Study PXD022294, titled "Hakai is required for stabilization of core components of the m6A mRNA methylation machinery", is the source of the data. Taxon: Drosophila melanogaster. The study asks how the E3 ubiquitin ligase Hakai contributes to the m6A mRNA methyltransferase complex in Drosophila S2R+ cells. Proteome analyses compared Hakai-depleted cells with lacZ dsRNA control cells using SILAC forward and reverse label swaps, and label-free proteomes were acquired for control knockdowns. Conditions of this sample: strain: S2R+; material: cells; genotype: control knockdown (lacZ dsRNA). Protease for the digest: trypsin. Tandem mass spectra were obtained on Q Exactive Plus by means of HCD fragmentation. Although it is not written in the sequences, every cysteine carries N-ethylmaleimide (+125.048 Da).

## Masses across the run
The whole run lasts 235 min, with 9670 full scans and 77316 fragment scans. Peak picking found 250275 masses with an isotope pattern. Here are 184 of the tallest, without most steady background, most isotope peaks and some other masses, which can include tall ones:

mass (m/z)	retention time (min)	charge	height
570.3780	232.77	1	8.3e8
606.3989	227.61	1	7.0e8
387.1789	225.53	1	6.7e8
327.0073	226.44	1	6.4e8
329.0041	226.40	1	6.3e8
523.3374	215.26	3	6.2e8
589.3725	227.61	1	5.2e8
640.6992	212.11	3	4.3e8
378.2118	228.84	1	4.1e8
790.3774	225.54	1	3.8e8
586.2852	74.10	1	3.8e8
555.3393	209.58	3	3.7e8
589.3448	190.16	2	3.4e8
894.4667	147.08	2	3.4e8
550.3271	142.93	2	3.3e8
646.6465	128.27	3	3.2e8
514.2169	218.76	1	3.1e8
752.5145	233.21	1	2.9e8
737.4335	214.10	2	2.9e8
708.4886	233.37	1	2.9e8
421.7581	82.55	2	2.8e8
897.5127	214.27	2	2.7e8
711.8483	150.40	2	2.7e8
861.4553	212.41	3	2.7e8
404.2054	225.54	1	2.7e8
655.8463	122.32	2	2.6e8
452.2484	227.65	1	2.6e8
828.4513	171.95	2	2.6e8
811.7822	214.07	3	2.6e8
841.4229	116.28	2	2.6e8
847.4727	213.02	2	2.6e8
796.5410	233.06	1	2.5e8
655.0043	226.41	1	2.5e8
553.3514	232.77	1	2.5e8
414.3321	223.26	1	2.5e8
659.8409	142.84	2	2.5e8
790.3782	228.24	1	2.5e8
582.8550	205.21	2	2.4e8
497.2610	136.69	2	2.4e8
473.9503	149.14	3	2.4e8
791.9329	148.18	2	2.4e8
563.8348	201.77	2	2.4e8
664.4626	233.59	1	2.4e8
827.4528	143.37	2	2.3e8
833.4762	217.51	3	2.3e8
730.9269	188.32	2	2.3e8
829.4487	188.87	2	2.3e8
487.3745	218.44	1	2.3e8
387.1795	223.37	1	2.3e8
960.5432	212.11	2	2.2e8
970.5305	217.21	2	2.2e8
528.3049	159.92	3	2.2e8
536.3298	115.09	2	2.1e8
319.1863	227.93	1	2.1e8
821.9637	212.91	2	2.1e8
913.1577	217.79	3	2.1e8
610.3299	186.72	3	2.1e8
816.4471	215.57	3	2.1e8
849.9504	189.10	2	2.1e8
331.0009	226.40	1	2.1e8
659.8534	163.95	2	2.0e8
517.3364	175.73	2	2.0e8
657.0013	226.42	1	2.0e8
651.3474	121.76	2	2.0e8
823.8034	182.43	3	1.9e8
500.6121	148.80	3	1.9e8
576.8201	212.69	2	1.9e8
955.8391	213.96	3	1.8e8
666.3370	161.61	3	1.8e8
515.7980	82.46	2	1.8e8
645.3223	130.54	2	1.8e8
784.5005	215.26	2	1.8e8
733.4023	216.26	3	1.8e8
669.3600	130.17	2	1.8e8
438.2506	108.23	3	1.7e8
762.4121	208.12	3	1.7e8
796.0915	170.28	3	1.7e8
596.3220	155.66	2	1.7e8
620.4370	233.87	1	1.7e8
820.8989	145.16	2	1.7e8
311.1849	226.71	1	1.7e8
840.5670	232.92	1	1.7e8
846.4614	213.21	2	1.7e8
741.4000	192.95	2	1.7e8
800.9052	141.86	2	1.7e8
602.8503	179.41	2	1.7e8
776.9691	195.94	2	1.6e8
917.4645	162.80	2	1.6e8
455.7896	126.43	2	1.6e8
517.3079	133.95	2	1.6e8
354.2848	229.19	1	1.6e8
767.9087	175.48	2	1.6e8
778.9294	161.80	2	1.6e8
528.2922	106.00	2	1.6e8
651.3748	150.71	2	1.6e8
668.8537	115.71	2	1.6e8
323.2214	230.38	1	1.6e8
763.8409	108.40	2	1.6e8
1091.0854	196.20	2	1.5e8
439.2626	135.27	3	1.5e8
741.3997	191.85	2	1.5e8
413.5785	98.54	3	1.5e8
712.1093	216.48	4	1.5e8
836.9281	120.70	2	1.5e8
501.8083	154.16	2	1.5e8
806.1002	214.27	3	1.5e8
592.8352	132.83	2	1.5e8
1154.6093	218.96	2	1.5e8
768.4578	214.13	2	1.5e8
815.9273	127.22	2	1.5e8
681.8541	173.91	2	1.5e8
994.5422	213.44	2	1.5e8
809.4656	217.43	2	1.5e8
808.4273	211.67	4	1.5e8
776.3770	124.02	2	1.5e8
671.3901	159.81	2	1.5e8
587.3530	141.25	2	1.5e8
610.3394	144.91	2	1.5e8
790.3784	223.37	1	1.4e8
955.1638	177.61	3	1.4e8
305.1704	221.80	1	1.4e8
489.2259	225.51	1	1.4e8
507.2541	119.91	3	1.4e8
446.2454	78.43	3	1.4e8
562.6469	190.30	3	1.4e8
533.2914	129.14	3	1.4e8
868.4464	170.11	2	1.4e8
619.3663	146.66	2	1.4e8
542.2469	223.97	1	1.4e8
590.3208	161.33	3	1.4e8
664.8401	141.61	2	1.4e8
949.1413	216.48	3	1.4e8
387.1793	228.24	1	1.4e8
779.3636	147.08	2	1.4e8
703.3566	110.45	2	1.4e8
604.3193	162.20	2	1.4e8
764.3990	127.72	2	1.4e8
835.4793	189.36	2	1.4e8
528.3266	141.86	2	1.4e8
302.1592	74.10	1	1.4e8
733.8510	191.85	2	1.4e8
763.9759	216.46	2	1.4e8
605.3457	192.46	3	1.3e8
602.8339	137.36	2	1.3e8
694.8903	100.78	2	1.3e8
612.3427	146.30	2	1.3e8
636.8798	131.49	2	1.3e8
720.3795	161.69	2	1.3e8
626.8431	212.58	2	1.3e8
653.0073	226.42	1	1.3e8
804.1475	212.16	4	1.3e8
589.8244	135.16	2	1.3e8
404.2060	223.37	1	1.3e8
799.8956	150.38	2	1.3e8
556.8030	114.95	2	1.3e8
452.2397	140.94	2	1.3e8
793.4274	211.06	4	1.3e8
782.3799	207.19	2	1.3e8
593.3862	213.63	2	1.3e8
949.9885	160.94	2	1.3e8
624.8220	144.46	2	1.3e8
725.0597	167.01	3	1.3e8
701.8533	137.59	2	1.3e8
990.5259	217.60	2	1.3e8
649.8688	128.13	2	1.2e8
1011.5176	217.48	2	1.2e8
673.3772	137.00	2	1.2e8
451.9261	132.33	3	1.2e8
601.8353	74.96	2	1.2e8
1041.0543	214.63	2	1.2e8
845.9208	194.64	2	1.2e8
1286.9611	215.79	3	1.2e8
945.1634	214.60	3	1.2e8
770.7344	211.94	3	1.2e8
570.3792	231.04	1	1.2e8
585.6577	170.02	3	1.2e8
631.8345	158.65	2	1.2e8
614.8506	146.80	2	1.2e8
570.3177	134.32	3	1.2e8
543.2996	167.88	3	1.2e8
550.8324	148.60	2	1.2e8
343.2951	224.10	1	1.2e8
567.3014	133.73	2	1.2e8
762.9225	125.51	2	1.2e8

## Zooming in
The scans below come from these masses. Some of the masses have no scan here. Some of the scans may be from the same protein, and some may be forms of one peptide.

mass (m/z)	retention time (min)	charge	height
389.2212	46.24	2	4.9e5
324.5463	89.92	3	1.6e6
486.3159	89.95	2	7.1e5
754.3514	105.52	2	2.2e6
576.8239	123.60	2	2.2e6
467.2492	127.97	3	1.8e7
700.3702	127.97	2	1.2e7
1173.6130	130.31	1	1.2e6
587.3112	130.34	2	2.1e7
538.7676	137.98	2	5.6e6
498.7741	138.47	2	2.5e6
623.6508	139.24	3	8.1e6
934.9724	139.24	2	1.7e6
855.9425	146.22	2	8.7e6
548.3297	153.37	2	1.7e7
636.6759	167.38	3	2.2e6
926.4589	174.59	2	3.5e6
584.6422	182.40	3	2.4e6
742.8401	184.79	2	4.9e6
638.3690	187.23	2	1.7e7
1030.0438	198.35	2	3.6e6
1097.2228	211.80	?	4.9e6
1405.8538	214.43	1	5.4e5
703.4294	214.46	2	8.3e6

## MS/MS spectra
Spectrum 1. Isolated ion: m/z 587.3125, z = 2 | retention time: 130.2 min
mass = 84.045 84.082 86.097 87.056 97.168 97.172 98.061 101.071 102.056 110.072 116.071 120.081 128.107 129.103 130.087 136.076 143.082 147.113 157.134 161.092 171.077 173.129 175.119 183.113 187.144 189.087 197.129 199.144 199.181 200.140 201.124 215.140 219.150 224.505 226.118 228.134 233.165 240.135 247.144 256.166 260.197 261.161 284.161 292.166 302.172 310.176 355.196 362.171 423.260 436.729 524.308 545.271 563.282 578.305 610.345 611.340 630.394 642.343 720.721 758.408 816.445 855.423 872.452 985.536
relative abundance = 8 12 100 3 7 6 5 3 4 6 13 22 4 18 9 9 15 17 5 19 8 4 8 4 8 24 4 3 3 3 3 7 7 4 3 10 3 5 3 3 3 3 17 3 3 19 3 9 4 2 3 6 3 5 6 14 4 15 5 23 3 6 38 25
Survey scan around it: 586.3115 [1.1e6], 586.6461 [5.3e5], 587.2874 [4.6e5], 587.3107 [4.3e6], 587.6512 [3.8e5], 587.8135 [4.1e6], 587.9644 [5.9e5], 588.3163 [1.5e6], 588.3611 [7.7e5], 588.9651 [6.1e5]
Assignments: 84.082 -> immonium K-NH3, 86.097 -> immonium L/I, 87.056 -> immonium N, 120.081 -> immonium F, 129.103 -> y1-H2O, 130.087 -> y1-NH3, 136.076 -> immonium Y, 147.113 -> y1, 161.092 -> a2, 171.077 -> b2-H2O, 187.144 -> internal-TL-CO, 189.087 -> b2, 197.129 -> internal-TL-H2O, 200.140 -> internal-LN-CO, 215.140 -> internal-TL, 228.134 -> internal-LN, 284.161 -> b3-H2O, 292.166 -> y2-H2O, 302.172 -> b3, 310.176 -> y2, 423.260 -> y3, 436.729 -> y7 2+, 524.308 -> y4, 545.271 -> b5-H2O, 563.282 -> b5, 578.305 -> precursor-H2O 2+, 611.340 -> y5, 758.408 -> y6, 855.423 -> y7-NH3, 872.452 -> y7, 985.536 -> y8
Peptide candidates: {"STLNFSTIYK": 0.99}

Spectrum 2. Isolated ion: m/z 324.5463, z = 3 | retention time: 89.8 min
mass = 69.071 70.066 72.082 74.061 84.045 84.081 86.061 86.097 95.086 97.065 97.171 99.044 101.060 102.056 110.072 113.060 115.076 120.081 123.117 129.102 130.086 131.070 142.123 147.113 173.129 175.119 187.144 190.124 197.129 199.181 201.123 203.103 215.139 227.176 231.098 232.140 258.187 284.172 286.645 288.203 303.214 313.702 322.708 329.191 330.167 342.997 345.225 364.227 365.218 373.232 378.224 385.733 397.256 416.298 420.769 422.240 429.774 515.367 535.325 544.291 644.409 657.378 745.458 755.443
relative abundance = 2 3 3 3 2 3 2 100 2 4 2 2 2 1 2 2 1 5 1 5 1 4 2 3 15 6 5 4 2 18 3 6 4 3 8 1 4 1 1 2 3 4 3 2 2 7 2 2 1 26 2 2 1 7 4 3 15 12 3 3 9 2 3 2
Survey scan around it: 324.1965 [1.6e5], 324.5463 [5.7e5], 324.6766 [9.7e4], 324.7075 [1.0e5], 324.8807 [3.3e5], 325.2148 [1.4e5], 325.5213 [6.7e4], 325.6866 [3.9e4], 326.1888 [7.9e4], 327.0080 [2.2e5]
Assignments: 72.082 -> immonium V, 74.061 -> immonium T, 84.045 -> immonium E-H2O, 84.081 -> immonium K-NH3, 86.097 -> immonium L/I, 102.056 -> immonium E, 175.119 -> y1, 187.144 -> internal-LT-CO, 197.129 -> internal-LT-H2O, 199.181 -> a2, 203.103 -> internal-TE-CO, 215.139 -> internal-LT, 227.176 -> b2, 231.098 -> internal-TE, 258.187 -> y4 2+, 303.214 -> y2, 313.702 -> y5-H2O 2+, 322.708 -> y5 2+, 330.167 -> internal-TEV, 364.227 -> y6-H2O 2+, 373.232 -> y6 2+, 416.298 -> y3, 420.769 -> y7-H2O 2+, 429.774 -> y7 2+, 515.367 -> y4, 644.409 -> y5, 745.458 -> y6
Peptide candidates: {"LLTEVLKR": 0.99}

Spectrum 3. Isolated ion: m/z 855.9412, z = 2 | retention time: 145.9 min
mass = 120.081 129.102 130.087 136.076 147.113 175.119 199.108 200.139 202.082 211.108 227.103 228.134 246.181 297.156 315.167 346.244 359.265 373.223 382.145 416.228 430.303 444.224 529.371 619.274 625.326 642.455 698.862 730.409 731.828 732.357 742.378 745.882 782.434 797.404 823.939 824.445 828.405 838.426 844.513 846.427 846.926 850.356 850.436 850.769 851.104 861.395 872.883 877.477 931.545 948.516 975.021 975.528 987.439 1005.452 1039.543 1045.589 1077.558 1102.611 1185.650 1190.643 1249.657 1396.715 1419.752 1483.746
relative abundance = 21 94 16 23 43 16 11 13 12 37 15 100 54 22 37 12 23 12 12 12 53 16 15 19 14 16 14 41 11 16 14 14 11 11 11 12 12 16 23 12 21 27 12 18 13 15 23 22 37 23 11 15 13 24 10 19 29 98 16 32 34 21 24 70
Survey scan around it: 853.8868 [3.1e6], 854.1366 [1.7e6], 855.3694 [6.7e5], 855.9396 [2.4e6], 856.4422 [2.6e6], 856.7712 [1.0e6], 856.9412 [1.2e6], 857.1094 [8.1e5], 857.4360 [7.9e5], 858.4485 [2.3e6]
Assignments: 120.081 -> immonium F, 129.102 -> y1-H2O, 130.087 -> y1-NH3, 147.113 -> y1, 200.139 -> a2, 202.082 -> internal-NS, 211.108 -> b2-NH3, 228.134 -> b2, 246.181 -> y2, 297.156 -> b3-H2O, 315.167 -> b3, 359.265 -> y3, 382.145 -> internal-SFM[+15.9949], 430.303 -> y4, 444.224 -> b4-H2O, 529.371 -> y5, 625.326 -> y12 2+, 642.455 -> y6, 698.862 -> y13 2+, 742.378 -> y14 2+, 797.404 -> y15-H2O 2+, 823.939 -> precursor-CH4SO 2+, 824.445 -> precursor-CH4SO 2+ iso1, 844.513 -> y8, 931.545 -> y9, 1045.589 -> y10, 1102.611 -> y11, 1185.650 -> y12-CH4SO, 1249.657 -> y12, 1396.715 -> y13, 1419.752 -> y14-CH4SO, 1483.746 -> y14
Peptide candidates: {"VQSFM[+15.9949]GNSSDLVAIVK": 0.99}

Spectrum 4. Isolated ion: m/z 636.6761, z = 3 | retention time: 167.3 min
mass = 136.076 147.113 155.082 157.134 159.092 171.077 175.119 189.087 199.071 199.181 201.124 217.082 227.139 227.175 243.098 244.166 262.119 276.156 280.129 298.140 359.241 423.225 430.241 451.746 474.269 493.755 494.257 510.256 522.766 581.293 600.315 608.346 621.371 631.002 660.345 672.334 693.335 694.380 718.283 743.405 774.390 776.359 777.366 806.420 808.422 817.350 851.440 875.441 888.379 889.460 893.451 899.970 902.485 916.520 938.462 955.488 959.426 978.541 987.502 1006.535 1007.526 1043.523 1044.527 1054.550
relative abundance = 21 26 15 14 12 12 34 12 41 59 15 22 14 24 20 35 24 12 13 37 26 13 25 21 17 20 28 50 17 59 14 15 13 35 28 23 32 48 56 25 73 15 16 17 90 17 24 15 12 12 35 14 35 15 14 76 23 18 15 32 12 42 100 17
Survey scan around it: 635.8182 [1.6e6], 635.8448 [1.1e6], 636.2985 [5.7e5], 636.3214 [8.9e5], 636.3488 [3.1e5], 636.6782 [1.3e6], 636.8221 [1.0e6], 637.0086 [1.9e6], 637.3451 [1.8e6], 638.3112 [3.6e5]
Assignments: 136.076 -> immonium Y, 159.092 -> immonium W, 175.119 -> y1, 359.241 -> y3, 451.746 -> y7 2+, 474.269 -> y4, 608.346 -> y10 2+, 631.002 -> precursor-NH3 3+, 660.345 -> y5, 693.335 -> b5, 774.390 -> y6, 806.420 -> b6, 875.441 -> b7-H2O, 893.451 -> b7, 902.485 -> y7, 978.541 -> a8, 1006.535 -> b8
Peptide candidates: {"RFPYELSIKNWDAIR": 0.99}

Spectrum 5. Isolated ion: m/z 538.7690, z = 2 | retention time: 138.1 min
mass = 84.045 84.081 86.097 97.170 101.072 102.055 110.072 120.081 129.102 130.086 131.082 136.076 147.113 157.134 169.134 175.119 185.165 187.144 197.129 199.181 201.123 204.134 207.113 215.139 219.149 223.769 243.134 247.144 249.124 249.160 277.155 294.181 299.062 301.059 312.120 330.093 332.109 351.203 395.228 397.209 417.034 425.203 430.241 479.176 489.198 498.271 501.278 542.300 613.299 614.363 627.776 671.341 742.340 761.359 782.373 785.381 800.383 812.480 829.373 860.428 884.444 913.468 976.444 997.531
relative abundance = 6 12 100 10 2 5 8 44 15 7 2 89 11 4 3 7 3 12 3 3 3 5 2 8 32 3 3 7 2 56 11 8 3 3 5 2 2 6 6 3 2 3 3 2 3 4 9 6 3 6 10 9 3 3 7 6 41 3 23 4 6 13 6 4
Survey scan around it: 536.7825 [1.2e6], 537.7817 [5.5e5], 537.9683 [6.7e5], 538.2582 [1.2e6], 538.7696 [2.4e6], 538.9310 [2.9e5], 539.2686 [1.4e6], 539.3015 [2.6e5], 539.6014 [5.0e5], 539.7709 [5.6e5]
Assignments: 84.045 -> immonium E-H2O, 84.081 -> immonium K-NH3, 86.097 -> immonium L/I, 102.055 -> immonium E, 120.081 -> immonium F, 129.102 -> y1-H2O, 130.086 -> y1-NH3, 136.076 -> immonium Y, 147.113 -> y1, 215.139 -> internal-LE-CO, 243.134 -> internal-LE, 249.124 -> internal-FT, 249.160 -> a2, 277.155 -> b2, 294.181 -> y2, 395.228 -> y3, 542.300 -> y4, 671.341 -> y5, 782.373 -> y6-H2O, 800.383 -> y6, 913.468 -> y7
Peptide candidates: {"YLEEFTFK": 0.99}
Further peaks fit a co-eluting peptide: VFSEDFFGK/2 at m/z 538.26, with 204.134 -> y2, 247.144 -> b2, 351.203 -> y3, 498.271 -> y4, 613.299 -> y5, 742.340 -> y6, 829.373 -> y7, 976.444 -> y8

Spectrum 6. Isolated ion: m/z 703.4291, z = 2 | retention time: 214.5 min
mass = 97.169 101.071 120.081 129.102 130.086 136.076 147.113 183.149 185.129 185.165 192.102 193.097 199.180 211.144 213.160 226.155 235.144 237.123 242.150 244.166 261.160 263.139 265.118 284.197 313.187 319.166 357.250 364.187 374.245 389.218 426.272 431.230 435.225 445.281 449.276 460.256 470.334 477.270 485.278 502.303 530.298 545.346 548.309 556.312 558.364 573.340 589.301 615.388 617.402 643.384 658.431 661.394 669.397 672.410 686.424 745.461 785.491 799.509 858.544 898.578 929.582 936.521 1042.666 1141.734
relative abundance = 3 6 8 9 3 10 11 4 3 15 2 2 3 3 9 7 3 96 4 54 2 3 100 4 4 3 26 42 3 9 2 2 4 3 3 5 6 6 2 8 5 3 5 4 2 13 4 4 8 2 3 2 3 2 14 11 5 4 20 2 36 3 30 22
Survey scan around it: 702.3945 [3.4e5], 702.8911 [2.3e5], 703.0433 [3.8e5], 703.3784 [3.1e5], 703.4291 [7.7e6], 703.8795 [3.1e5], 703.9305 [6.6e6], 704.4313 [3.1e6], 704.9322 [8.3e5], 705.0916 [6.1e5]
Assignments: 101.071 -> immonium Q, 120.081 -> immonium F, 129.102 -> y1-H2O, 130.086 -> y1-NH3, 136.076 -> immonium Y, 147.113 -> y1, 183.149 -> internal-LP-CO, 185.129 -> internal-IA, 185.165 -> internal-VI-CO, 211.144 -> internal-LP, 213.160 -> internal-VI, 226.155 -> y2-H2O, 235.144 -> internal-YV-CO, 237.123 -> a2, 242.150 -> internal-LQ, 244.166 -> y2, 261.160 -> internal-FL, 263.139 -> internal-YV, 265.118 -> b2, 284.197 -> internal-VIA, 313.187 -> internal-ALQ, 357.250 -> y3, 364.187 -> b3, 374.245 -> internal-FLL, 389.218 -> internal-LQF, 426.272 -> internal-IALQ, 449.276 -> a4, 460.256 -> internal-ALQF, 470.334 -> y4, 477.270 -> b4, 502.303 -> internal-LQFL, 530.298 -> b5-H2O, 548.309 -> b5, 617.402 -> y5, 643.384 -> b6-H2O, 661.394 -> b6, 745.461 -> y6, 858.544 -> y7, 929.582 -> y8, 936.521 -> b8, 1042.666 -> y9, 1141.734 -> y10
Peptide candidates: {"TYVIALQFLLPK": 0.99}

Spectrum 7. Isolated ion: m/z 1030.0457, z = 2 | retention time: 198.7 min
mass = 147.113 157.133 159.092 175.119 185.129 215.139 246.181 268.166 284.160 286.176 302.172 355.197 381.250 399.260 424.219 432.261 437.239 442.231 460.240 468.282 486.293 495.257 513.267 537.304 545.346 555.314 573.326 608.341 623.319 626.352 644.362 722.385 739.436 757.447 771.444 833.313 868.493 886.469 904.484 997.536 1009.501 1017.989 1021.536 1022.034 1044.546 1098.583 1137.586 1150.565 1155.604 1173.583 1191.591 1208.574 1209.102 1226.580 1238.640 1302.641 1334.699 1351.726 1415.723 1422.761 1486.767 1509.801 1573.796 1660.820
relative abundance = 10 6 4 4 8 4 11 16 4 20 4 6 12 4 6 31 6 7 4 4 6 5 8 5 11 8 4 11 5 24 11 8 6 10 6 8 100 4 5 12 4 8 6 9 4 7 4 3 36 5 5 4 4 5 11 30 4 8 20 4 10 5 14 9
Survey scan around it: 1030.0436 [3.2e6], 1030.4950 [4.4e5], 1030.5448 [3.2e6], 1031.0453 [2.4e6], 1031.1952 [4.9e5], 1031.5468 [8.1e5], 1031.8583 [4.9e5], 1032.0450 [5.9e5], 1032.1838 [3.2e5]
Assignments: 147.113 -> y1, 157.133 -> a2, 159.092 -> immonium W, 185.129 -> b2, 215.139 -> internal-IT, 246.181 -> y2, 268.166 -> b3-H2O, 284.160 -> internal-TLS-H2O, 286.176 -> b3, 302.172 -> internal-TLS, 381.250 -> b4-H2O, 399.260 -> b4, 432.261 -> y3, 437.239 -> internal-PPEI, 468.282 -> b5-H2O, 486.293 -> b5, 545.346 -> y4, 555.314 -> b6-H2O, 573.326 -> b6, 623.319 -> internal-PPEIW, 626.352 -> b7-H2O, 644.362 -> b7, 722.385 -> internal-PPEIWV, 739.436 -> b8-H2O, 757.447 -> b8, 771.444 -> y6, 868.493 -> y7, 886.469 -> b9-H2O, 904.484 -> b9, 997.536 -> y8, 1021.536 -> precursor-NH3 2+, 1022.034 -> precursor-NH3 2+ iso1, 1044.546 -> b11-H2O, 1098.583 -> y9, 1137.586 -> y10-H2O, 1155.604 -> y10, 1173.583 -> b12-H2O, 1191.591 -> b12, 1238.640 -> y11-CH4SO, 1302.641 -> y11, 1351.726 -> y12-CH4SO, 1415.723 -> y12, 1422.761 -> y13-CH4SO, 1486.767 -> y13, 1509.801 -> y14-CH4SO, 1573.796 -> y14, 1660.820 -> y15
Peptide candidates: {"AITLSSAIM[+15.9949]GTEPPEIWVK": 0.99}

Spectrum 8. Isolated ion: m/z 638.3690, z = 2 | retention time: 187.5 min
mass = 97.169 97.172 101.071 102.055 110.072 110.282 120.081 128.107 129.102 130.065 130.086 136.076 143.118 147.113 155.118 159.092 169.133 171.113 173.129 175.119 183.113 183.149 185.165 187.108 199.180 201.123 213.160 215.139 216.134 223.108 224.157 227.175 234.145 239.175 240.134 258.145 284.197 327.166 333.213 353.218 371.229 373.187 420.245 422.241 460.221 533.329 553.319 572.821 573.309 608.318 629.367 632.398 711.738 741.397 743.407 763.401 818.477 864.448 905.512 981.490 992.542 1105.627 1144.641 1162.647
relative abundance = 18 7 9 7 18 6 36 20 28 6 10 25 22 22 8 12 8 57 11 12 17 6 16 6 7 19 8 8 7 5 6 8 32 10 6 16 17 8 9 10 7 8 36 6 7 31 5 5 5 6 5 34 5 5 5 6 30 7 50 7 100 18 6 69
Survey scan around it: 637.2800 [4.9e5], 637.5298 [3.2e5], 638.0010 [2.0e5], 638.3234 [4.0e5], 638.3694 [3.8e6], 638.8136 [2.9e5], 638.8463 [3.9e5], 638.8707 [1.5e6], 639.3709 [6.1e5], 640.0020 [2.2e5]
Assignments: 129.102 -> y1-H2O, 130.086 -> y1-NH3, 143.118 -> a2, 147.113 -> y1, 159.092 -> immonium W, 171.113 -> b2, 173.129 -> internal-LS-CO, 183.113 -> internal-LS-H2O, 185.165 -> internal-VL-CO, 187.108 -> internal-SV, 201.123 -> internal-LS, 213.160 -> internal-VL, 216.134 -> y2-H2O, 234.145 -> y2, 240.134 -> internal-GLS-H2O, 258.145 -> internal-GLS, 284.197 -> b3, 333.213 -> y3, 353.218 -> b4-H2O, 371.229 -> b4, 373.187 -> internal-SWV, 420.245 -> y4, 460.221 -> internal-SSWV, 533.329 -> y5, 553.319 -> y10 2+, 572.821 -> y11-H2O 2+, 573.309 -> y11-NH3 2+, 629.367 -> precursor-H2O 2+, 632.398 -> y6, 743.407 -> b7, 818.477 -> y7, 905.512 -> y8, 992.542 -> y9, 1105.627 -> y10, 1144.641 -> y11-H2O, 1162.647 -> y11
Peptide candidates: {"IGLSSWVLSVSK": 0.99}

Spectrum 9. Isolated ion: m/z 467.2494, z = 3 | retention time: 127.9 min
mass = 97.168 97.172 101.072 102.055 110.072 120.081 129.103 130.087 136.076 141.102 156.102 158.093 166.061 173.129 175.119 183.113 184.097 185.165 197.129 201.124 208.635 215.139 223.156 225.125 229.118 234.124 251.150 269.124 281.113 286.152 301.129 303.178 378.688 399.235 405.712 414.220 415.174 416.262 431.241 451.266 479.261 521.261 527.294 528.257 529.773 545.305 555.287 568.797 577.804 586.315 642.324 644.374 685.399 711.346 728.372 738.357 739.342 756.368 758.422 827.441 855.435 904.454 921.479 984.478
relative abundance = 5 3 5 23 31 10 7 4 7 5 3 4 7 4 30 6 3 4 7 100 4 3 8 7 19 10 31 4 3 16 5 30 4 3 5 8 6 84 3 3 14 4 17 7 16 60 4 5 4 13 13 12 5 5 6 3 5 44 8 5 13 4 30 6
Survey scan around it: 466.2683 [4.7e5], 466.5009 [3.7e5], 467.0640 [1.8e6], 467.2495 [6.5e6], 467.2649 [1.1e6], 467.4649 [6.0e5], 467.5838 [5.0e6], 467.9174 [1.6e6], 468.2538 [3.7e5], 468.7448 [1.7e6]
Assignments: 101.072 -> immonium Q, 102.055 -> immonium E, 110.072 -> immonium H, 136.076 -> immonium Y, 158.093 -> y1-NH3, 175.119 -> y1, 201.124 -> a2, 208.635 -> y3 2+, 223.156 -> internal-LH-CO, 229.118 -> b2, 251.150 -> internal-LH, 286.152 -> y2-NH3, 301.129 -> internal-HY, 303.178 -> y2, 378.688 -> b6 2+, 399.235 -> y3-NH3, 415.174 -> internal-HYN, 416.262 -> y3, 451.266 -> a4, 479.261 -> b4, 521.261 -> y8-NH3 2+, 527.294 -> y4-H2O, 528.257 -> internal-LHYN, 529.773 -> y8 2+, 545.305 -> y4, 577.804 -> y9-NH3 2+, 586.315 -> y9 2+, 642.324 -> b5, 644.374 -> y5, 728.372 -> a6, 738.357 -> b6-H2O, 739.342 -> b6-NH3, 756.368 -> b6, 758.422 -> y6, 827.441 -> a7, 855.435 -> b7, 904.454 -> y7-NH3, 921.479 -> y7, 984.478 -> b8
Peptide candidates: {"DLLHYNVEIQR": 0.99}

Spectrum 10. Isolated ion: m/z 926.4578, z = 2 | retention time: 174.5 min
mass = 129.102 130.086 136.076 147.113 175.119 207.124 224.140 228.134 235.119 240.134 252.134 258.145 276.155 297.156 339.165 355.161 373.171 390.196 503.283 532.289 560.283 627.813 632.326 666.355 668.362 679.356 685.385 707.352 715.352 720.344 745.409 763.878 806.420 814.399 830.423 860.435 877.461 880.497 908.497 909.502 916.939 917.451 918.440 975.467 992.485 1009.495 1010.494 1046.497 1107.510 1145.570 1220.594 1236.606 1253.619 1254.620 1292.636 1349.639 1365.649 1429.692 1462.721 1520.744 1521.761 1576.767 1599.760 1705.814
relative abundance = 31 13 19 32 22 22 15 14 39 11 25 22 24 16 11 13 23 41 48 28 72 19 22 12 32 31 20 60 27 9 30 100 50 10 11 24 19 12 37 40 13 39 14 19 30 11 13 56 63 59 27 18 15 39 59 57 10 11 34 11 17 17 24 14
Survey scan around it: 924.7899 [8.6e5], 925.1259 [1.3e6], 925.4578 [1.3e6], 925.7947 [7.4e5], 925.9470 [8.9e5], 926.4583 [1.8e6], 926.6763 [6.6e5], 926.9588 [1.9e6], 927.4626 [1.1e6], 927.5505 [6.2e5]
Assignments: 129.102 -> y1-H2O, 130.086 -> y1-NH3, 147.113 -> y1, 207.124 -> internal-PH-CO, 228.134 -> internal-LN, 235.119 -> internal-PH, 258.145 -> y2-H2O, 276.155 -> y2, 373.171 -> y3-NH3, 390.196 -> y3, 503.283 -> y4, 532.289 -> a5, 560.283 -> b5, 632.326 -> y5, 679.356 -> a6, 707.352 -> b6, 715.352 -> y12 2+, 745.409 -> y6, 763.878 -> y13 2+, 806.420 -> b7, 814.399 -> y14 2+, 860.435 -> y7, 877.461 -> b8, 917.451 -> precursor-H2O 2+, 975.467 -> y8, 992.485 -> b9, 1046.497 -> y9, 1107.510 -> b10, 1145.570 -> y10, 1220.594 -> b11, 1292.636 -> y11, 1349.639 -> b12, 1429.692 -> y12, 1462.721 -> b13, 1576.767 -> b14, 1705.814 -> b15
Peptide candidates: {"[-17.0265]-QLTPHFVADDIELNEK": 0.99}

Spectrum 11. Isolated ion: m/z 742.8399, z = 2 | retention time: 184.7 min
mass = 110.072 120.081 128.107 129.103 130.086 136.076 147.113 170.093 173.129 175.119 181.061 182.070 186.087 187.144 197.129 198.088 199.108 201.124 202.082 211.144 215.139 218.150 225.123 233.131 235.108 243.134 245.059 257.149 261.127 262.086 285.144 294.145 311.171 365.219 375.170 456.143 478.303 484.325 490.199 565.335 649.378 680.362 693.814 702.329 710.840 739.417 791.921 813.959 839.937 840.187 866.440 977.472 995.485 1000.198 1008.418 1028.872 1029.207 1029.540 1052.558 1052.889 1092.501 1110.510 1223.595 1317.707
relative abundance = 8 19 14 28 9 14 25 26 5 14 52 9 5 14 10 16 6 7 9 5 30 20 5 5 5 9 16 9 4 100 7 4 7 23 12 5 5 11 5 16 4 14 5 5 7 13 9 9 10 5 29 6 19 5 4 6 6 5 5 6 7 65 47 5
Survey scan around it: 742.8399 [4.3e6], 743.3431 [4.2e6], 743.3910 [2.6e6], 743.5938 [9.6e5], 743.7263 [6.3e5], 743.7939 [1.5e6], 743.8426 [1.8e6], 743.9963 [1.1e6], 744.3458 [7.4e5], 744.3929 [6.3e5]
Assignments: 120.081 -> immonium F, 129.103 -> y1-H2O, 130.086 -> y1-NH3, 147.113 -> y1, 198.088 -> b2-CH4SO, 201.124 -> y2-NH3, 218.150 -> y2, 233.131 -> internal-M[+15.9949]I-CO, 245.059 -> b2-NH3, 261.127 -> internal-M[+15.9949]I, 262.086 -> b2, 311.171 -> b3-CH4SO, 365.219 -> y3, 375.170 -> b3, 478.303 -> y4, 490.199 -> b4, 565.335 -> y5, 680.362 -> y6, 710.840 -> precursor-CH4SO 2+, 866.440 -> y7, 977.472 -> y8-H2O, 995.485 -> y8, 1092.501 -> y9-H2O, 1110.510 -> y9, 1223.595 -> y10
Peptide candidates: {"NM[+15.9949]IDEWDSLFAK": 0.99}

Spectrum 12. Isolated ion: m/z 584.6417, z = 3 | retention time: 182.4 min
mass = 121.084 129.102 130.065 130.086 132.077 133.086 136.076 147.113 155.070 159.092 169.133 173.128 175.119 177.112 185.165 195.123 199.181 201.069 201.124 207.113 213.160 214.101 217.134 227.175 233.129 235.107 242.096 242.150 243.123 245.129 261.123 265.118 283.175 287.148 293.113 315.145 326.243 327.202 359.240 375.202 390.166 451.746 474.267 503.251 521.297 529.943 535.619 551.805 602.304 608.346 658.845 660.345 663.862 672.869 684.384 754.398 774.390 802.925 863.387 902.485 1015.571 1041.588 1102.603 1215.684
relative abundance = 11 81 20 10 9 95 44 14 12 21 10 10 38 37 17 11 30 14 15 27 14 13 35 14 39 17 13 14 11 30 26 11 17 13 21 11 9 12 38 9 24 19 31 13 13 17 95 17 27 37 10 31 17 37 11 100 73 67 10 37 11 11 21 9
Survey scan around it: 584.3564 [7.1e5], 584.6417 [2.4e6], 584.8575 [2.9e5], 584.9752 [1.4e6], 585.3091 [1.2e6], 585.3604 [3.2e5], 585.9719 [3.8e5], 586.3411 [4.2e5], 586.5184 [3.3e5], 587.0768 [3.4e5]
Compared with scan 4, this peptide measures about 156.10 Da lighter. Shared peaks include that scan's y1, y3, y4, y5, y6, y7, y7 2+ and y10 2+.
Assignments: 136.076 -> immonium Y, 159.092 -> immonium W, 173.128 -> internal-LS-CO, 175.119 -> y1, 201.124 -> internal-LS, 217.134 -> a2, 233.129 -> internal-PY-CO, 245.129 -> b2, 261.123 -> internal-PY, 265.118 -> internal-YE-CO, 293.113 -> internal-YE, 359.240 -> y3, 390.166 -> internal-PYE, 451.746 -> y7 2+, 474.267 -> y4, 503.251 -> internal-PYEL, 535.619 -> y13 3+, 551.805 -> y9 2+, 608.346 -> y10 2+, 660.345 -> y5, 663.862 -> y11-H2O 2+, 672.869 -> y11 2+, 754.398 -> y12 2+, 774.390 -> y6, 802.925 -> y13 2+, 902.485 -> y7, 1015.571 -> y8, 1102.603 -> y9, 1215.684 -> y10
Peptide candidates: {"FPYELSIKNWDAIR": 0.99}

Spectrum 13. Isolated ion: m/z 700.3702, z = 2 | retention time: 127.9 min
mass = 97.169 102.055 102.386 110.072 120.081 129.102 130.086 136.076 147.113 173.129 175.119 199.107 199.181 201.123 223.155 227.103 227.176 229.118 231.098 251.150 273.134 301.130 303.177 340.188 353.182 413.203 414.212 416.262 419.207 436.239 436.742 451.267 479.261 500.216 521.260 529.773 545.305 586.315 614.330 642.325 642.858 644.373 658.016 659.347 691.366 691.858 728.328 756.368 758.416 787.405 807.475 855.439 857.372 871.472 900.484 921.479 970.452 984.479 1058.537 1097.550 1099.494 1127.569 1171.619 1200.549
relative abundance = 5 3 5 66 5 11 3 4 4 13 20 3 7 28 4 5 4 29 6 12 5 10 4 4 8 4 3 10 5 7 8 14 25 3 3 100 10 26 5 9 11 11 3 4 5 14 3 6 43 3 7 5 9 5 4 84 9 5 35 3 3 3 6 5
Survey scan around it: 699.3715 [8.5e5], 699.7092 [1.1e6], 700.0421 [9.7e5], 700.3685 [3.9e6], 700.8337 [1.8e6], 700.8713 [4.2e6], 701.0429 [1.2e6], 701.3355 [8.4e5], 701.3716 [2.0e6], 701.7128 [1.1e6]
The same neutral mass as scan 9, at another charge and at about the same time. Recurring here: that scan's y2, y3, y4, y5, y6, y7, y8 2+ and y9 2+.
Assignments: 102.055 -> immonium E, 110.072 -> immonium H, 136.076 -> immonium Y, 175.119 -> y1, 199.181 -> internal-LL-CO, 201.123 -> a2, 223.155 -> internal-LH-CO, 227.176 -> internal-LL, 229.118 -> b2, 251.150 -> internal-LH, 273.134 -> internal-HY-CO, 301.130 -> internal-HY, 303.177 -> y2, 414.212 -> internal-LHY, 416.262 -> y3, 451.267 -> a4, 479.261 -> b4, 521.260 -> y8-NH3 2+, 529.773 -> y8 2+, 545.305 -> y4, 586.315 -> y9 2+, 614.330 -> a5, 642.325 -> b5, 642.858 -> y10 2+, 644.373 -> y5, 691.366 -> precursor-H2O 2+, 691.858 -> precursor-NH3 2+, 756.368 -> b6, 758.416 -> y6, 855.439 -> b7, 921.479 -> y7, 984.479 -> b8, 1058.537 -> y8, 1171.619 -> y9
Peptide candidates: {"DLLHYNVEIQR": 0.99}
Further peaks fit a co-eluting peptide: SLTEIEADMYTK/2 at m/z 700.83, with 147.113 -> y1, 728.328 -> y6, 857.372 -> y7, 970.452 -> y8, 1099.494 -> y9, 1200.549 -> y10

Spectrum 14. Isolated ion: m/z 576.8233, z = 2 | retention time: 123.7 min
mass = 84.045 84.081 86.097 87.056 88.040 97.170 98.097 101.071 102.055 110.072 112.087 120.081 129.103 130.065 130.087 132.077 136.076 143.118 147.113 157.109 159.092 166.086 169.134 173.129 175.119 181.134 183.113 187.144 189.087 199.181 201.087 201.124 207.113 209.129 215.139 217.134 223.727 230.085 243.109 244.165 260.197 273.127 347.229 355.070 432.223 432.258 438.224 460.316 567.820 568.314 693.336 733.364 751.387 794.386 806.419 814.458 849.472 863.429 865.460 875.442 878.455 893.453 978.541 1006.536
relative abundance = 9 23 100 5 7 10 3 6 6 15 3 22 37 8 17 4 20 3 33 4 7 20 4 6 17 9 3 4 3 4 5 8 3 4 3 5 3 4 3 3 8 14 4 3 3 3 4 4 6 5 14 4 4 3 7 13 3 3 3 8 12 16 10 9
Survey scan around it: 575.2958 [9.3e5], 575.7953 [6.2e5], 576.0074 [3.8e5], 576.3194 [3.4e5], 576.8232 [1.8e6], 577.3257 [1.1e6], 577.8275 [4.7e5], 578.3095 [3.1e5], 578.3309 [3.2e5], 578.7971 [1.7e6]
Relative to scan 4, the neutral mass is about 755.37 Da lighter. Shared peaks include that scan's b5, b6, b7 and b8. Shifted by that mass: scan 4's y7 to 147.113 (y1 here).
Assignments: 84.045 -> immonium E-H2O, 84.081 -> immonium K-NH3, 86.097 -> immonium L/I, 102.055 -> immonium E, 112.087 -> immonium R-NH3, 120.081 -> immonium F, 129.103 -> y1-H2O, 130.087 -> y1-NH3, 136.076 -> immonium Y, 147.113 -> y1, 173.129 -> internal-LS-CO, 183.113 -> internal-LS-H2O, 201.124 -> internal-LS, 260.197 -> y2, 347.229 -> y3, 438.224 -> b7-H2O 2+, 460.316 -> y4, 567.820 -> precursor-H2O 2+, 568.314 -> precursor-NH3 2+, 693.336 -> b5, 806.419 -> b6, 849.472 -> y7, 865.460 -> a7, 875.442 -> b7-H2O, 893.453 -> b7, 978.541 -> a8, 1006.536 -> b8
Peptide candidates: {"RFPYELSIK": 0.99}

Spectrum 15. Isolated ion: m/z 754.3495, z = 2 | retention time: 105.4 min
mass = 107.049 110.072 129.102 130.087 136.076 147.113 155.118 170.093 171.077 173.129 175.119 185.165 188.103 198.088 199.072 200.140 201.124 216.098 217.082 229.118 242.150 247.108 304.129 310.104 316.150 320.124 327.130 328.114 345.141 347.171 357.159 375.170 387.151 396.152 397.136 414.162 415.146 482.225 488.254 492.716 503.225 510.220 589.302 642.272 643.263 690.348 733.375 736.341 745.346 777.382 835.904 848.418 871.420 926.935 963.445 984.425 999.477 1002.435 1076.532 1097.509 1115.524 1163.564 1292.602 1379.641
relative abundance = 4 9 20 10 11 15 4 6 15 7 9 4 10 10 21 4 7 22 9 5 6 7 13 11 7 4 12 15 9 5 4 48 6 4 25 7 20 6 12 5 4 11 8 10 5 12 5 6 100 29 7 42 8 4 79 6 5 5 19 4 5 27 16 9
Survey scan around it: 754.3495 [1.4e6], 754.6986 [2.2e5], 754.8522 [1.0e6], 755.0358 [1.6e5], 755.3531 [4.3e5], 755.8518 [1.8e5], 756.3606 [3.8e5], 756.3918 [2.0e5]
Assignments: 129.102 -> y1-H2O, 130.087 -> y1-NH3, 147.113 -> y1, 173.129 -> internal-SL-CO, 188.103 -> a2, 198.088 -> b2-H2O, 199.072 -> b2-NH3, 201.124 -> internal-SL, 216.098 -> b2, 217.082 -> internal-SE, 229.118 -> internal-LD, 316.150 -> internal-SLD, 327.130 -> b3-H2O, 328.114 -> b3-NH3, 345.141 -> b3, 357.159 -> y2-H2O, 375.170 -> y2, 414.162 -> b4-H2O, 415.146 -> b4-NH3, 482.225 -> y8 2+, 488.254 -> y3, 589.302 -> y4, 642.272 -> b6-H2O, 643.263 -> b6-NH3, 690.348 -> y5, 745.346 -> precursor-H2O 2+, 777.382 -> y6, 848.418 -> y7, 963.445 -> y8, 1002.435 -> b10-H2O, 1076.532 -> y9, 1115.524 -> b11-H2O, 1163.564 -> y10, 1292.602 -> y11, 1379.641 -> y12
Peptide candidates: {"QSESLDASTTICK": 0.99}

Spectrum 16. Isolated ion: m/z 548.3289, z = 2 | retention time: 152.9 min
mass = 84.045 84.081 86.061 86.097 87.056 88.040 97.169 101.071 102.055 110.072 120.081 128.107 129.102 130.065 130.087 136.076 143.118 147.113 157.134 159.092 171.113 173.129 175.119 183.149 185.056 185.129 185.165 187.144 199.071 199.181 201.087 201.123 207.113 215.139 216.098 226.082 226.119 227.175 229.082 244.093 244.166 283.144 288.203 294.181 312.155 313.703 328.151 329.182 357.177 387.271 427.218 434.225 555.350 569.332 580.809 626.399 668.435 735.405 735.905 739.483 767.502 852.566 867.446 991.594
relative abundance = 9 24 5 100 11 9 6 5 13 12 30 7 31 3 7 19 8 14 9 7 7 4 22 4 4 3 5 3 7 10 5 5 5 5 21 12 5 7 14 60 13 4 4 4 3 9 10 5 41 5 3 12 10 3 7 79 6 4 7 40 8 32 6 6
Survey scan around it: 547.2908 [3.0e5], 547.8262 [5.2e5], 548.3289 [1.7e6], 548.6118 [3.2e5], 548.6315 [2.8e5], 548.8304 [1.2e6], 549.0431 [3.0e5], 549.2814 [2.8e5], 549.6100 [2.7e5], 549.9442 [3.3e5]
Assignments: 84.045 -> immonium E-H2O, 86.097 -> immonium L/I, 87.056 -> a1, 101.071 -> immonium Q, 102.055 -> immonium E, 175.119 -> y1, 199.181 -> internal-IL-CO, 216.098 -> a2, 226.082 -> b2-H2O, 227.175 -> internal-IL, 244.093 -> b2, 313.703 -> y5 2+, 329.182 -> a3, 357.177 -> b3, 626.399 -> y5, 739.483 -> y6, 852.566 -> y7
Peptide candidates: {"NEILPLLQR": 0.98}

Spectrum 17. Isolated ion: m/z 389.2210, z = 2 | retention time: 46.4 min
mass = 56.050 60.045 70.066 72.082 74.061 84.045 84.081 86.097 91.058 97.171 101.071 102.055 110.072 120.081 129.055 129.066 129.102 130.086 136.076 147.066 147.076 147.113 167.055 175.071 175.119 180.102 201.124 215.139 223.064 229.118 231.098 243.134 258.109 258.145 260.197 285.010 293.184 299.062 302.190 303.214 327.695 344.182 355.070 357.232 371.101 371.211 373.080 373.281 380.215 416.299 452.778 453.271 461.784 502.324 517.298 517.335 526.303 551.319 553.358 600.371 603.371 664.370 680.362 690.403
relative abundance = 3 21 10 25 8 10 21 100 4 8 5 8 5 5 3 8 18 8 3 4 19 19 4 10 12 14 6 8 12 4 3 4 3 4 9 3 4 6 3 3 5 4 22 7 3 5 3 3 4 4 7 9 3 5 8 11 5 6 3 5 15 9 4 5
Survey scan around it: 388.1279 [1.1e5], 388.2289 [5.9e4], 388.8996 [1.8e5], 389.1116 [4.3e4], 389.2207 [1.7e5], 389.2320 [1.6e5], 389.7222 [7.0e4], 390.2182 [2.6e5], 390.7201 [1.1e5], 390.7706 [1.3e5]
Assignments: 60.045 -> a1, 74.061 -> immonium T, 84.045 -> immonium E-H2O, 84.081 -> immonium K-NH3, 86.097 -> immonium L/I, 102.055 -> immonium E, 129.102 -> y1-H2O, 130.086 -> y1-NH3, 147.076 -> a2, 147.113 -> y1, 175.071 -> b2, 258.109 -> b3-H2O, 260.197 -> y2, 293.184 -> y5-H2O 2+, 302.190 -> y5 2+, 344.182 -> internal-TEL, 373.281 -> y3, 380.215 -> precursor-H2O 2+, 502.324 -> y4, 603.371 -> y5, 690.403 -> y6
Peptide candidates: {"SSTELLK": 0.50, "SSTELIK": 0.50}
These differ only by I and L, which have the same mass.

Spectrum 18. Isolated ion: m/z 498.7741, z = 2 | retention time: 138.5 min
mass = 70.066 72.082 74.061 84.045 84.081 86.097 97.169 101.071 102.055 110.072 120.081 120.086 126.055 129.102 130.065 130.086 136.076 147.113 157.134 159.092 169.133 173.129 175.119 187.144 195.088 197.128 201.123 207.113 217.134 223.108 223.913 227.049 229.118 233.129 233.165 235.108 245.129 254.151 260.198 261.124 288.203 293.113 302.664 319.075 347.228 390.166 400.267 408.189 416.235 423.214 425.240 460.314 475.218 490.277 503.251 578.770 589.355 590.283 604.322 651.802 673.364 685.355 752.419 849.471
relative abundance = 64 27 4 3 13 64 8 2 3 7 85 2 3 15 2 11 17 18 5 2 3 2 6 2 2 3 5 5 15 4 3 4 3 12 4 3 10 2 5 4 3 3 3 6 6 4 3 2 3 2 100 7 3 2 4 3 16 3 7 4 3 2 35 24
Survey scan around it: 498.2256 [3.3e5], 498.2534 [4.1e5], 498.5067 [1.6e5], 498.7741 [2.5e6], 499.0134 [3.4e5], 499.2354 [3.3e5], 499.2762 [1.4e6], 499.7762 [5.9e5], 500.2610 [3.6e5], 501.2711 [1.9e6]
Compared with scan 14, this peptide measures about 156.10 Da lighter. Recurring here: that scan's y1, y2, y3, y4 and y7.
Assignments: 70.066 -> immonium P, 84.045 -> immonium E-H2O, 84.081 -> immonium K-NH3, 86.097 -> immonium L/I, 102.055 -> immonium E, 120.081 -> immonium F, 129.102 -> y1-H2O, 130.086 -> y1-NH3, 136.076 -> immonium Y, 147.113 -> y1, 173.129 -> internal-LS-CO, 201.123 -> internal-LS, 217.134 -> a2, 233.129 -> internal-PY-CO, 245.129 -> b2, 260.198 -> y2, 261.124 -> internal-PY, 293.113 -> internal-YE, 347.228 -> y3, 390.166 -> internal-PYE, 408.189 -> b3, 416.235 -> y7-H2O 2+, 425.240 -> y7 2+, 460.314 -> y4, 503.251 -> internal-PYEL, 589.355 -> y5, 590.283 -> internal-PYELS, 752.419 -> y6, 849.471 -> y7
Peptide candidates: {"FPYELSIK": 0.99}

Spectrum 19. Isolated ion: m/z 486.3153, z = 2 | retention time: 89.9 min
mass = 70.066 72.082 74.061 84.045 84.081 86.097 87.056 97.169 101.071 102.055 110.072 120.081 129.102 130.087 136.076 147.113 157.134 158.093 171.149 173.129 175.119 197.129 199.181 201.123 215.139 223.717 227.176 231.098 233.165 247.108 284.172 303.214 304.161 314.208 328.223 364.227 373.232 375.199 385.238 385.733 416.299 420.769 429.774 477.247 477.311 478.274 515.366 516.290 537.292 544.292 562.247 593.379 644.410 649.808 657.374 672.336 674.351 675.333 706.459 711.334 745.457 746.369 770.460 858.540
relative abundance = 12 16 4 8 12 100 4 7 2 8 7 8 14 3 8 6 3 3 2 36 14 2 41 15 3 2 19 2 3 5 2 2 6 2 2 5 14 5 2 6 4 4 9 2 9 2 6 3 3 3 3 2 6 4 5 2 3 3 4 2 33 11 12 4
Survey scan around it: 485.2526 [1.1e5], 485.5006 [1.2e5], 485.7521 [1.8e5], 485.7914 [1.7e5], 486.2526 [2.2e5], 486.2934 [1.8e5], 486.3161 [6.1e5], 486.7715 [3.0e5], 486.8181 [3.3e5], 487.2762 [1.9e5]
Same neutral mass as scan 2, in a different charge state and at about the same time. Shared peaks include that scan's y1, y2, y3, y4, y5, y6, y6 2+ and y7 2+.
Assignments: 72.082 -> immonium V, 74.061 -> immonium T, 84.045 -> immonium E-H2O, 84.081 -> immonium K-NH3, 86.097 -> immonium L/I, 102.055 -> immonium E, 158.093 -> y1-NH3, 175.119 -> y1, 197.129 -> internal-LT-H2O, 199.181 -> a2, 215.139 -> internal-LT, 227.176 -> b2, 231.098 -> internal-TE, 303.214 -> y2, 328.223 -> b3, 364.227 -> y6-H2O 2+, 373.232 -> y6 2+, 416.299 -> y3, 420.769 -> y7-H2O 2+, 429.774 -> y7 2+, 477.311 -> precursor-H2O 2+, 515.366 -> y4, 644.410 -> y5, 745.457 -> y6, 858.540 -> y7
Peptide candidates: {"LLTEVLKR": 0.99}
Further peaks fit a co-eluting peptide: SIIIM[+15.9949]IHK/2 at m/z 485.79, with 147.113 -> y1, 201.123 -> b2, 284.172 -> y2, 314.208 -> b3, 544.292 -> y4, 657.374 -> y5, 770.460 -> y6

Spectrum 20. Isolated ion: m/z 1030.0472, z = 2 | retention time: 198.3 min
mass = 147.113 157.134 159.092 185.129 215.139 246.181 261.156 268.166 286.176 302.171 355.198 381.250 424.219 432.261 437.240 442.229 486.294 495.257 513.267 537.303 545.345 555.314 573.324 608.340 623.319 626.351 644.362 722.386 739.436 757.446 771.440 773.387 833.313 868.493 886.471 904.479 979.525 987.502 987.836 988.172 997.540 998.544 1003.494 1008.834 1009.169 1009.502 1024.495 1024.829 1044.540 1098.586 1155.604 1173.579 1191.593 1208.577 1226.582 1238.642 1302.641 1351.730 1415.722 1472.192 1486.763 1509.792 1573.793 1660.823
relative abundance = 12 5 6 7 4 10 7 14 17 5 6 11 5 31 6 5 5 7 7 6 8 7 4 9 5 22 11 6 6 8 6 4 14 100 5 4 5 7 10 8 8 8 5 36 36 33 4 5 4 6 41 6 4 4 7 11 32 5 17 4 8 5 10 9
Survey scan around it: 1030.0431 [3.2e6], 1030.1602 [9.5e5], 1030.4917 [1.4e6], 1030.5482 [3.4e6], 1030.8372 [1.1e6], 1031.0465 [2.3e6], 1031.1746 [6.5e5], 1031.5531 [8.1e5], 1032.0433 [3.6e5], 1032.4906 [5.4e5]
Same precursor as scan 7 and at about the same time. Shared peaks include that scan's y8, y9, y10, y11, y12, y13, y14 and y15.
Assignments: 147.113 -> y1, 157.134 -> a2, 159.092 -> immonium W, 185.129 -> b2, 215.139 -> internal-IT, 246.181 -> y2, 268.166 -> b3-H2O, 286.176 -> b3, 302.171 -> internal-TLS, 381.250 -> b4-H2O, 432.261 -> y3, 437.240 -> internal-PPEI, 486.294 -> b5, 545.345 -> y4, 555.314 -> b6-H2O, 573.324 -> b6, 623.319 -> internal-PPEIW, 626.351 -> b7-H2O, 644.362 -> b7, 722.386 -> internal-PPEIWV, 739.436 -> b8-H2O, 757.446 -> b8, 771.440 -> y6, 868.493 -> y7, 886.471 -> b9-H2O, 904.479 -> b9, 979.525 -> y8-H2O, 997.540 -> y8, 998.544 -> y8 iso1, 1044.540 -> b11-H2O, 1098.586 -> y9, 1155.604 -> y10, 1173.579 -> b12-H2O, 1191.593 -> b12, 1238.642 -> y11-CH4SO, 1302.641 -> y11, 1351.730 -> y12-CH4SO, 1415.722 -> y12, 1486.763 -> y13, 1509.792 -> y14-CH4SO, 1573.793 -> y14, 1660.823 -> y15
Peptide candidates: {"AITLSSAIM[+15.9949]GTEPPEIWVK": 0.99}

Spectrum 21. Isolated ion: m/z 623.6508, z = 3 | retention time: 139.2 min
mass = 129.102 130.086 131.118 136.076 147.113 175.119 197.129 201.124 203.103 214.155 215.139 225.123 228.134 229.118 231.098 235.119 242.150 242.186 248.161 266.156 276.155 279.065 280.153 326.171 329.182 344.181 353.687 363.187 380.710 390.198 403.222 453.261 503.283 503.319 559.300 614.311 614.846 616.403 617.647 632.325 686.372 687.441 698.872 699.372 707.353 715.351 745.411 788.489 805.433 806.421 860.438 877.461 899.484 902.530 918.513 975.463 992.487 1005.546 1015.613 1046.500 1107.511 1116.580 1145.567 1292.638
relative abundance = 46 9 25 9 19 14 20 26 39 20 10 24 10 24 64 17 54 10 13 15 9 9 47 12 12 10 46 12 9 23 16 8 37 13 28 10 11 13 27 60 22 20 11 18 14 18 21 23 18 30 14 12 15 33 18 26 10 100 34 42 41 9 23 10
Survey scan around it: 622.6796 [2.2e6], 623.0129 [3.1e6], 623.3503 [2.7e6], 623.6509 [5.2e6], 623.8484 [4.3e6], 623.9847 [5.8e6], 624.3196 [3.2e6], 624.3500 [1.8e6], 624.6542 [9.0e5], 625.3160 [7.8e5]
Relative to scan 10, this peptide measures about 17.03 Da heavier. Recurring here: scan 10's y5, y6, y7, y8, y9, y10, y11 and y12 2+.
Assignments: 129.102 -> y1-H2O, 130.086 -> y1-NH3, 147.113 -> y1, 197.129 -> internal-LT-H2O, 201.124 -> internal-DI-CO, 214.155 -> a2, 215.139 -> internal-LT, 225.123 -> b2-NH3, 228.134 -> internal-LN, 229.118 -> internal-DI, 235.119 -> internal-PH, 242.150 -> b2, 276.155 -> y2, 280.153 -> b5-H2O 2+, 326.171 -> b3-NH3, 353.687 -> b6-H2O 2+, 390.198 -> y3, 403.222 -> b7-H2O 2+, 503.283 -> y4, 559.300 -> b5-H2O, 614.311 -> y5-H2O, 617.647 -> precursor-H2O 3+, 632.325 -> y5, 707.353 -> b6-NH3, 715.351 -> y12 2+, 745.411 -> y6, 805.433 -> b7-H2O, 806.421 -> b7-NH3, 860.438 -> y7, 877.461 -> b8-NH3, 975.463 -> y8, 992.487 -> b9-NH3, 1046.500 -> y9, 1107.511 -> b10-NH3, 1145.567 -> y10, 1292.638 -> y11
Peptide candidates: {"QLTPHFVADDIELNEK": 0.99}
Further peaks fit a co-eluting peptide: LQSLDTLIDTK/2 at m/z 623.85, with 248.161 -> y2, 329.182 -> b3, 363.187 -> y3, 918.513 -> y8, 1005.546 -> y9

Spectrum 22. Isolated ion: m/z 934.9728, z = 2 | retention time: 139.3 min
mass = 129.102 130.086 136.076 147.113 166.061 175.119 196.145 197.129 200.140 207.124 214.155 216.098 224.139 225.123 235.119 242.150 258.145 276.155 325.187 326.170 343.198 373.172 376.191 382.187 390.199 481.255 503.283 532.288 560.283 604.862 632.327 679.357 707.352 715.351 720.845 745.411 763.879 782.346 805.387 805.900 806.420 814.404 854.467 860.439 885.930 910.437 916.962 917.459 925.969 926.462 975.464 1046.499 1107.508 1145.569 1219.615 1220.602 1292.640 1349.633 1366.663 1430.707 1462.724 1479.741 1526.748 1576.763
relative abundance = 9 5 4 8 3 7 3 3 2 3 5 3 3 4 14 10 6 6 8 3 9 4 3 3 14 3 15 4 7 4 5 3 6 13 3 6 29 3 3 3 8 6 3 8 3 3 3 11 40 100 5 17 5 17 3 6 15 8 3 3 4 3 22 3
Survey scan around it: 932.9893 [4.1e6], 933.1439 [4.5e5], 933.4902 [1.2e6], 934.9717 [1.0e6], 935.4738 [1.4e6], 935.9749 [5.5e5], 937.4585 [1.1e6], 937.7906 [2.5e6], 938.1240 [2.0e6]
Same neutral mass as scan 21, in a different charge state and at about the same time. Recurring here: that scan's y5, y6, y7, y8, y9, y10, y11 and y12 2+.
Assignments: 129.102 -> y1-H2O, 130.086 -> y1-NH3, 147.113 -> y1, 207.124 -> internal-PH-CO, 214.155 -> a2, 224.139 -> b2-H2O, 225.123 -> b2-NH3, 235.119 -> internal-PH, 242.150 -> b2, 258.145 -> y2-H2O, 276.155 -> y2, 325.187 -> b3-H2O, 326.170 -> b3-NH3, 343.198 -> b3, 373.172 -> y3-NH3, 382.187 -> internal-PHF, 390.199 -> y3, 481.255 -> internal-PHFV, 503.283 -> y4, 560.283 -> b5-NH3, 632.327 -> y5, 707.352 -> b6-NH3, 715.351 -> y12 2+, 745.411 -> y6, 763.879 -> y13 2+, 806.420 -> b7-NH3, 814.404 -> y14 2+, 860.439 -> y7, 925.969 -> precursor-H2O 2+, 926.462 -> precursor-NH3 2+, 975.464 -> y8, 1046.499 -> y9, 1107.508 -> b10-NH3, 1145.569 -> y10, 1219.615 -> b11-H2O, 1220.602 -> b11-NH3, 1292.640 -> y11, 1349.633 -> b12-NH3, 1366.663 -> b12, 1462.724 -> b13-NH3, 1479.741 -> b13, 1526.748 -> y13, 1576.763 -> b14-NH3
Peptide candidates: {"QLTPHFVADDIELNEK": 0.99}

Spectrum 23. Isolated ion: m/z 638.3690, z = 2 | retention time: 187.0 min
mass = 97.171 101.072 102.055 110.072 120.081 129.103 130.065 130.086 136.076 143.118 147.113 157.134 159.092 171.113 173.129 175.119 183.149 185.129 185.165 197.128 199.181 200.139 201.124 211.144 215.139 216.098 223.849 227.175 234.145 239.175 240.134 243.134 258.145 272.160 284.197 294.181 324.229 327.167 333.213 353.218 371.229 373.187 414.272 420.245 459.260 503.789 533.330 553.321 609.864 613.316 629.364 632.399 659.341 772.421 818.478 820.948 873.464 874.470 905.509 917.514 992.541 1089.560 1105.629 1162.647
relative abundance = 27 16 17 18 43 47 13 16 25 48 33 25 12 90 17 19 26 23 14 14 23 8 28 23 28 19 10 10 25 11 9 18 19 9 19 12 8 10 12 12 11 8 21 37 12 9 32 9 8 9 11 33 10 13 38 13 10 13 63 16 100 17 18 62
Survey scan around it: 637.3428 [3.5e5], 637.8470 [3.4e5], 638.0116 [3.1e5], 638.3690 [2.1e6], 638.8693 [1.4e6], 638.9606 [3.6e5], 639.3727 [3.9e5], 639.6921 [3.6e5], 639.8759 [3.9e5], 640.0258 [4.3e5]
The same precursor as scan 8 and at about the same time. The peaks in common include scan 8's y5, y6, y7, y8, y9, y10, y10 2+ and y11.
Assignments: 129.103 -> y1-H2O, 130.086 -> y1-NH3, 143.118 -> a2, 147.113 -> y1, 159.092 -> immonium W, 171.113 -> b2, 173.129 -> internal-LS-CO, 201.124 -> internal-LS, 234.145 -> y2, 240.134 -> internal-GLS-H2O, 258.145 -> internal-GLS, 284.197 -> b3, 333.213 -> y3, 353.218 -> b4-H2O, 371.229 -> b4, 373.187 -> internal-SWV, 420.245 -> y4, 533.330 -> y5, 553.321 -> y10 2+, 629.364 -> precursor-H2O 2+, 632.399 -> y6, 818.478 -> y7, 905.509 -> y8, 992.541 -> y9, 1105.629 -> y10, 1162.647 -> y11
Peptide candidates: {"IGLSSWVLSVSK": 0.99}

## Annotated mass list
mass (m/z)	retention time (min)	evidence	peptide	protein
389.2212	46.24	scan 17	SSTELLK (I or L uncertain)	Ltn1 (or a close relative)
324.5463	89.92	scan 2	LLTEVLKR	Ltn1
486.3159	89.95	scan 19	LLTEVLKR	Ltn1
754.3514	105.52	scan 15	QSESLDASTTICK	Ltn1
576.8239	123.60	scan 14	RFPYELSIK	Ltn1
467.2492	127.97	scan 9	DLLHYNVEIQR	Ltn1
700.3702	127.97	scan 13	DLLHYNVEIQR	Ltn1
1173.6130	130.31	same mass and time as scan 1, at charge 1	STLNFSTIYK	Ltn1
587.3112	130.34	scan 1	STLNFSTIYK	Ltn1
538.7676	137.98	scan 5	YLEEFTFK	Ltn1
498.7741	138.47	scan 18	FPYELSIK	Ltn1
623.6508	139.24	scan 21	QLTPHFVADDIELNEK	Ltn1
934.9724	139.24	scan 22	QLTPHFVADDIELNEK	Ltn1
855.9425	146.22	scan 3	VQSFM[+15.9949]GNSSDLVAIVK	Ltn1
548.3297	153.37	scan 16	NEILPLLQR	Ltn1
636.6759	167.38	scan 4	RFPYELSIKNWDAIR	Ltn1
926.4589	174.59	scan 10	[-17.0265]-QLTPHFVADDIELNEK	Ltn1
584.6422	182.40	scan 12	FPYELSIKNWDAIR	Ltn1
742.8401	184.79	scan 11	NM[+15.9949]IDEWDSLFAK	Ltn1
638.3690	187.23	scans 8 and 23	IGLSSWVLSVSK	Ltn1
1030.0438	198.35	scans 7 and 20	AITLSSAIM[+15.9949]GTEPPEIWVK	Ltn1
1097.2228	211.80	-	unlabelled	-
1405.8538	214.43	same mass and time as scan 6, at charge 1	TYVIALQFLLPK	Ltn1
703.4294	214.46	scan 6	TYVIALQFLLPK	Ltn1

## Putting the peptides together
- Scans 1, 2, 3, 4, 5, 6, 7, 8, 9, 10, 11, 12, 13, 14, 15, 16, 17, 18, 19, 20, 21, 22 and 23: 17 peptides of E3 ubiquitin-protein ligase listerin (Ltn1, Q9VW09). These scans cover residues 955-973, 1048-1063, 1118-1129, 1134-1152, 1196-1206, 1221-1254, 1289-1307, 1393-1421 and 1442-1449 of its 1747 residues. 1 of the peptides could also come from a close relative.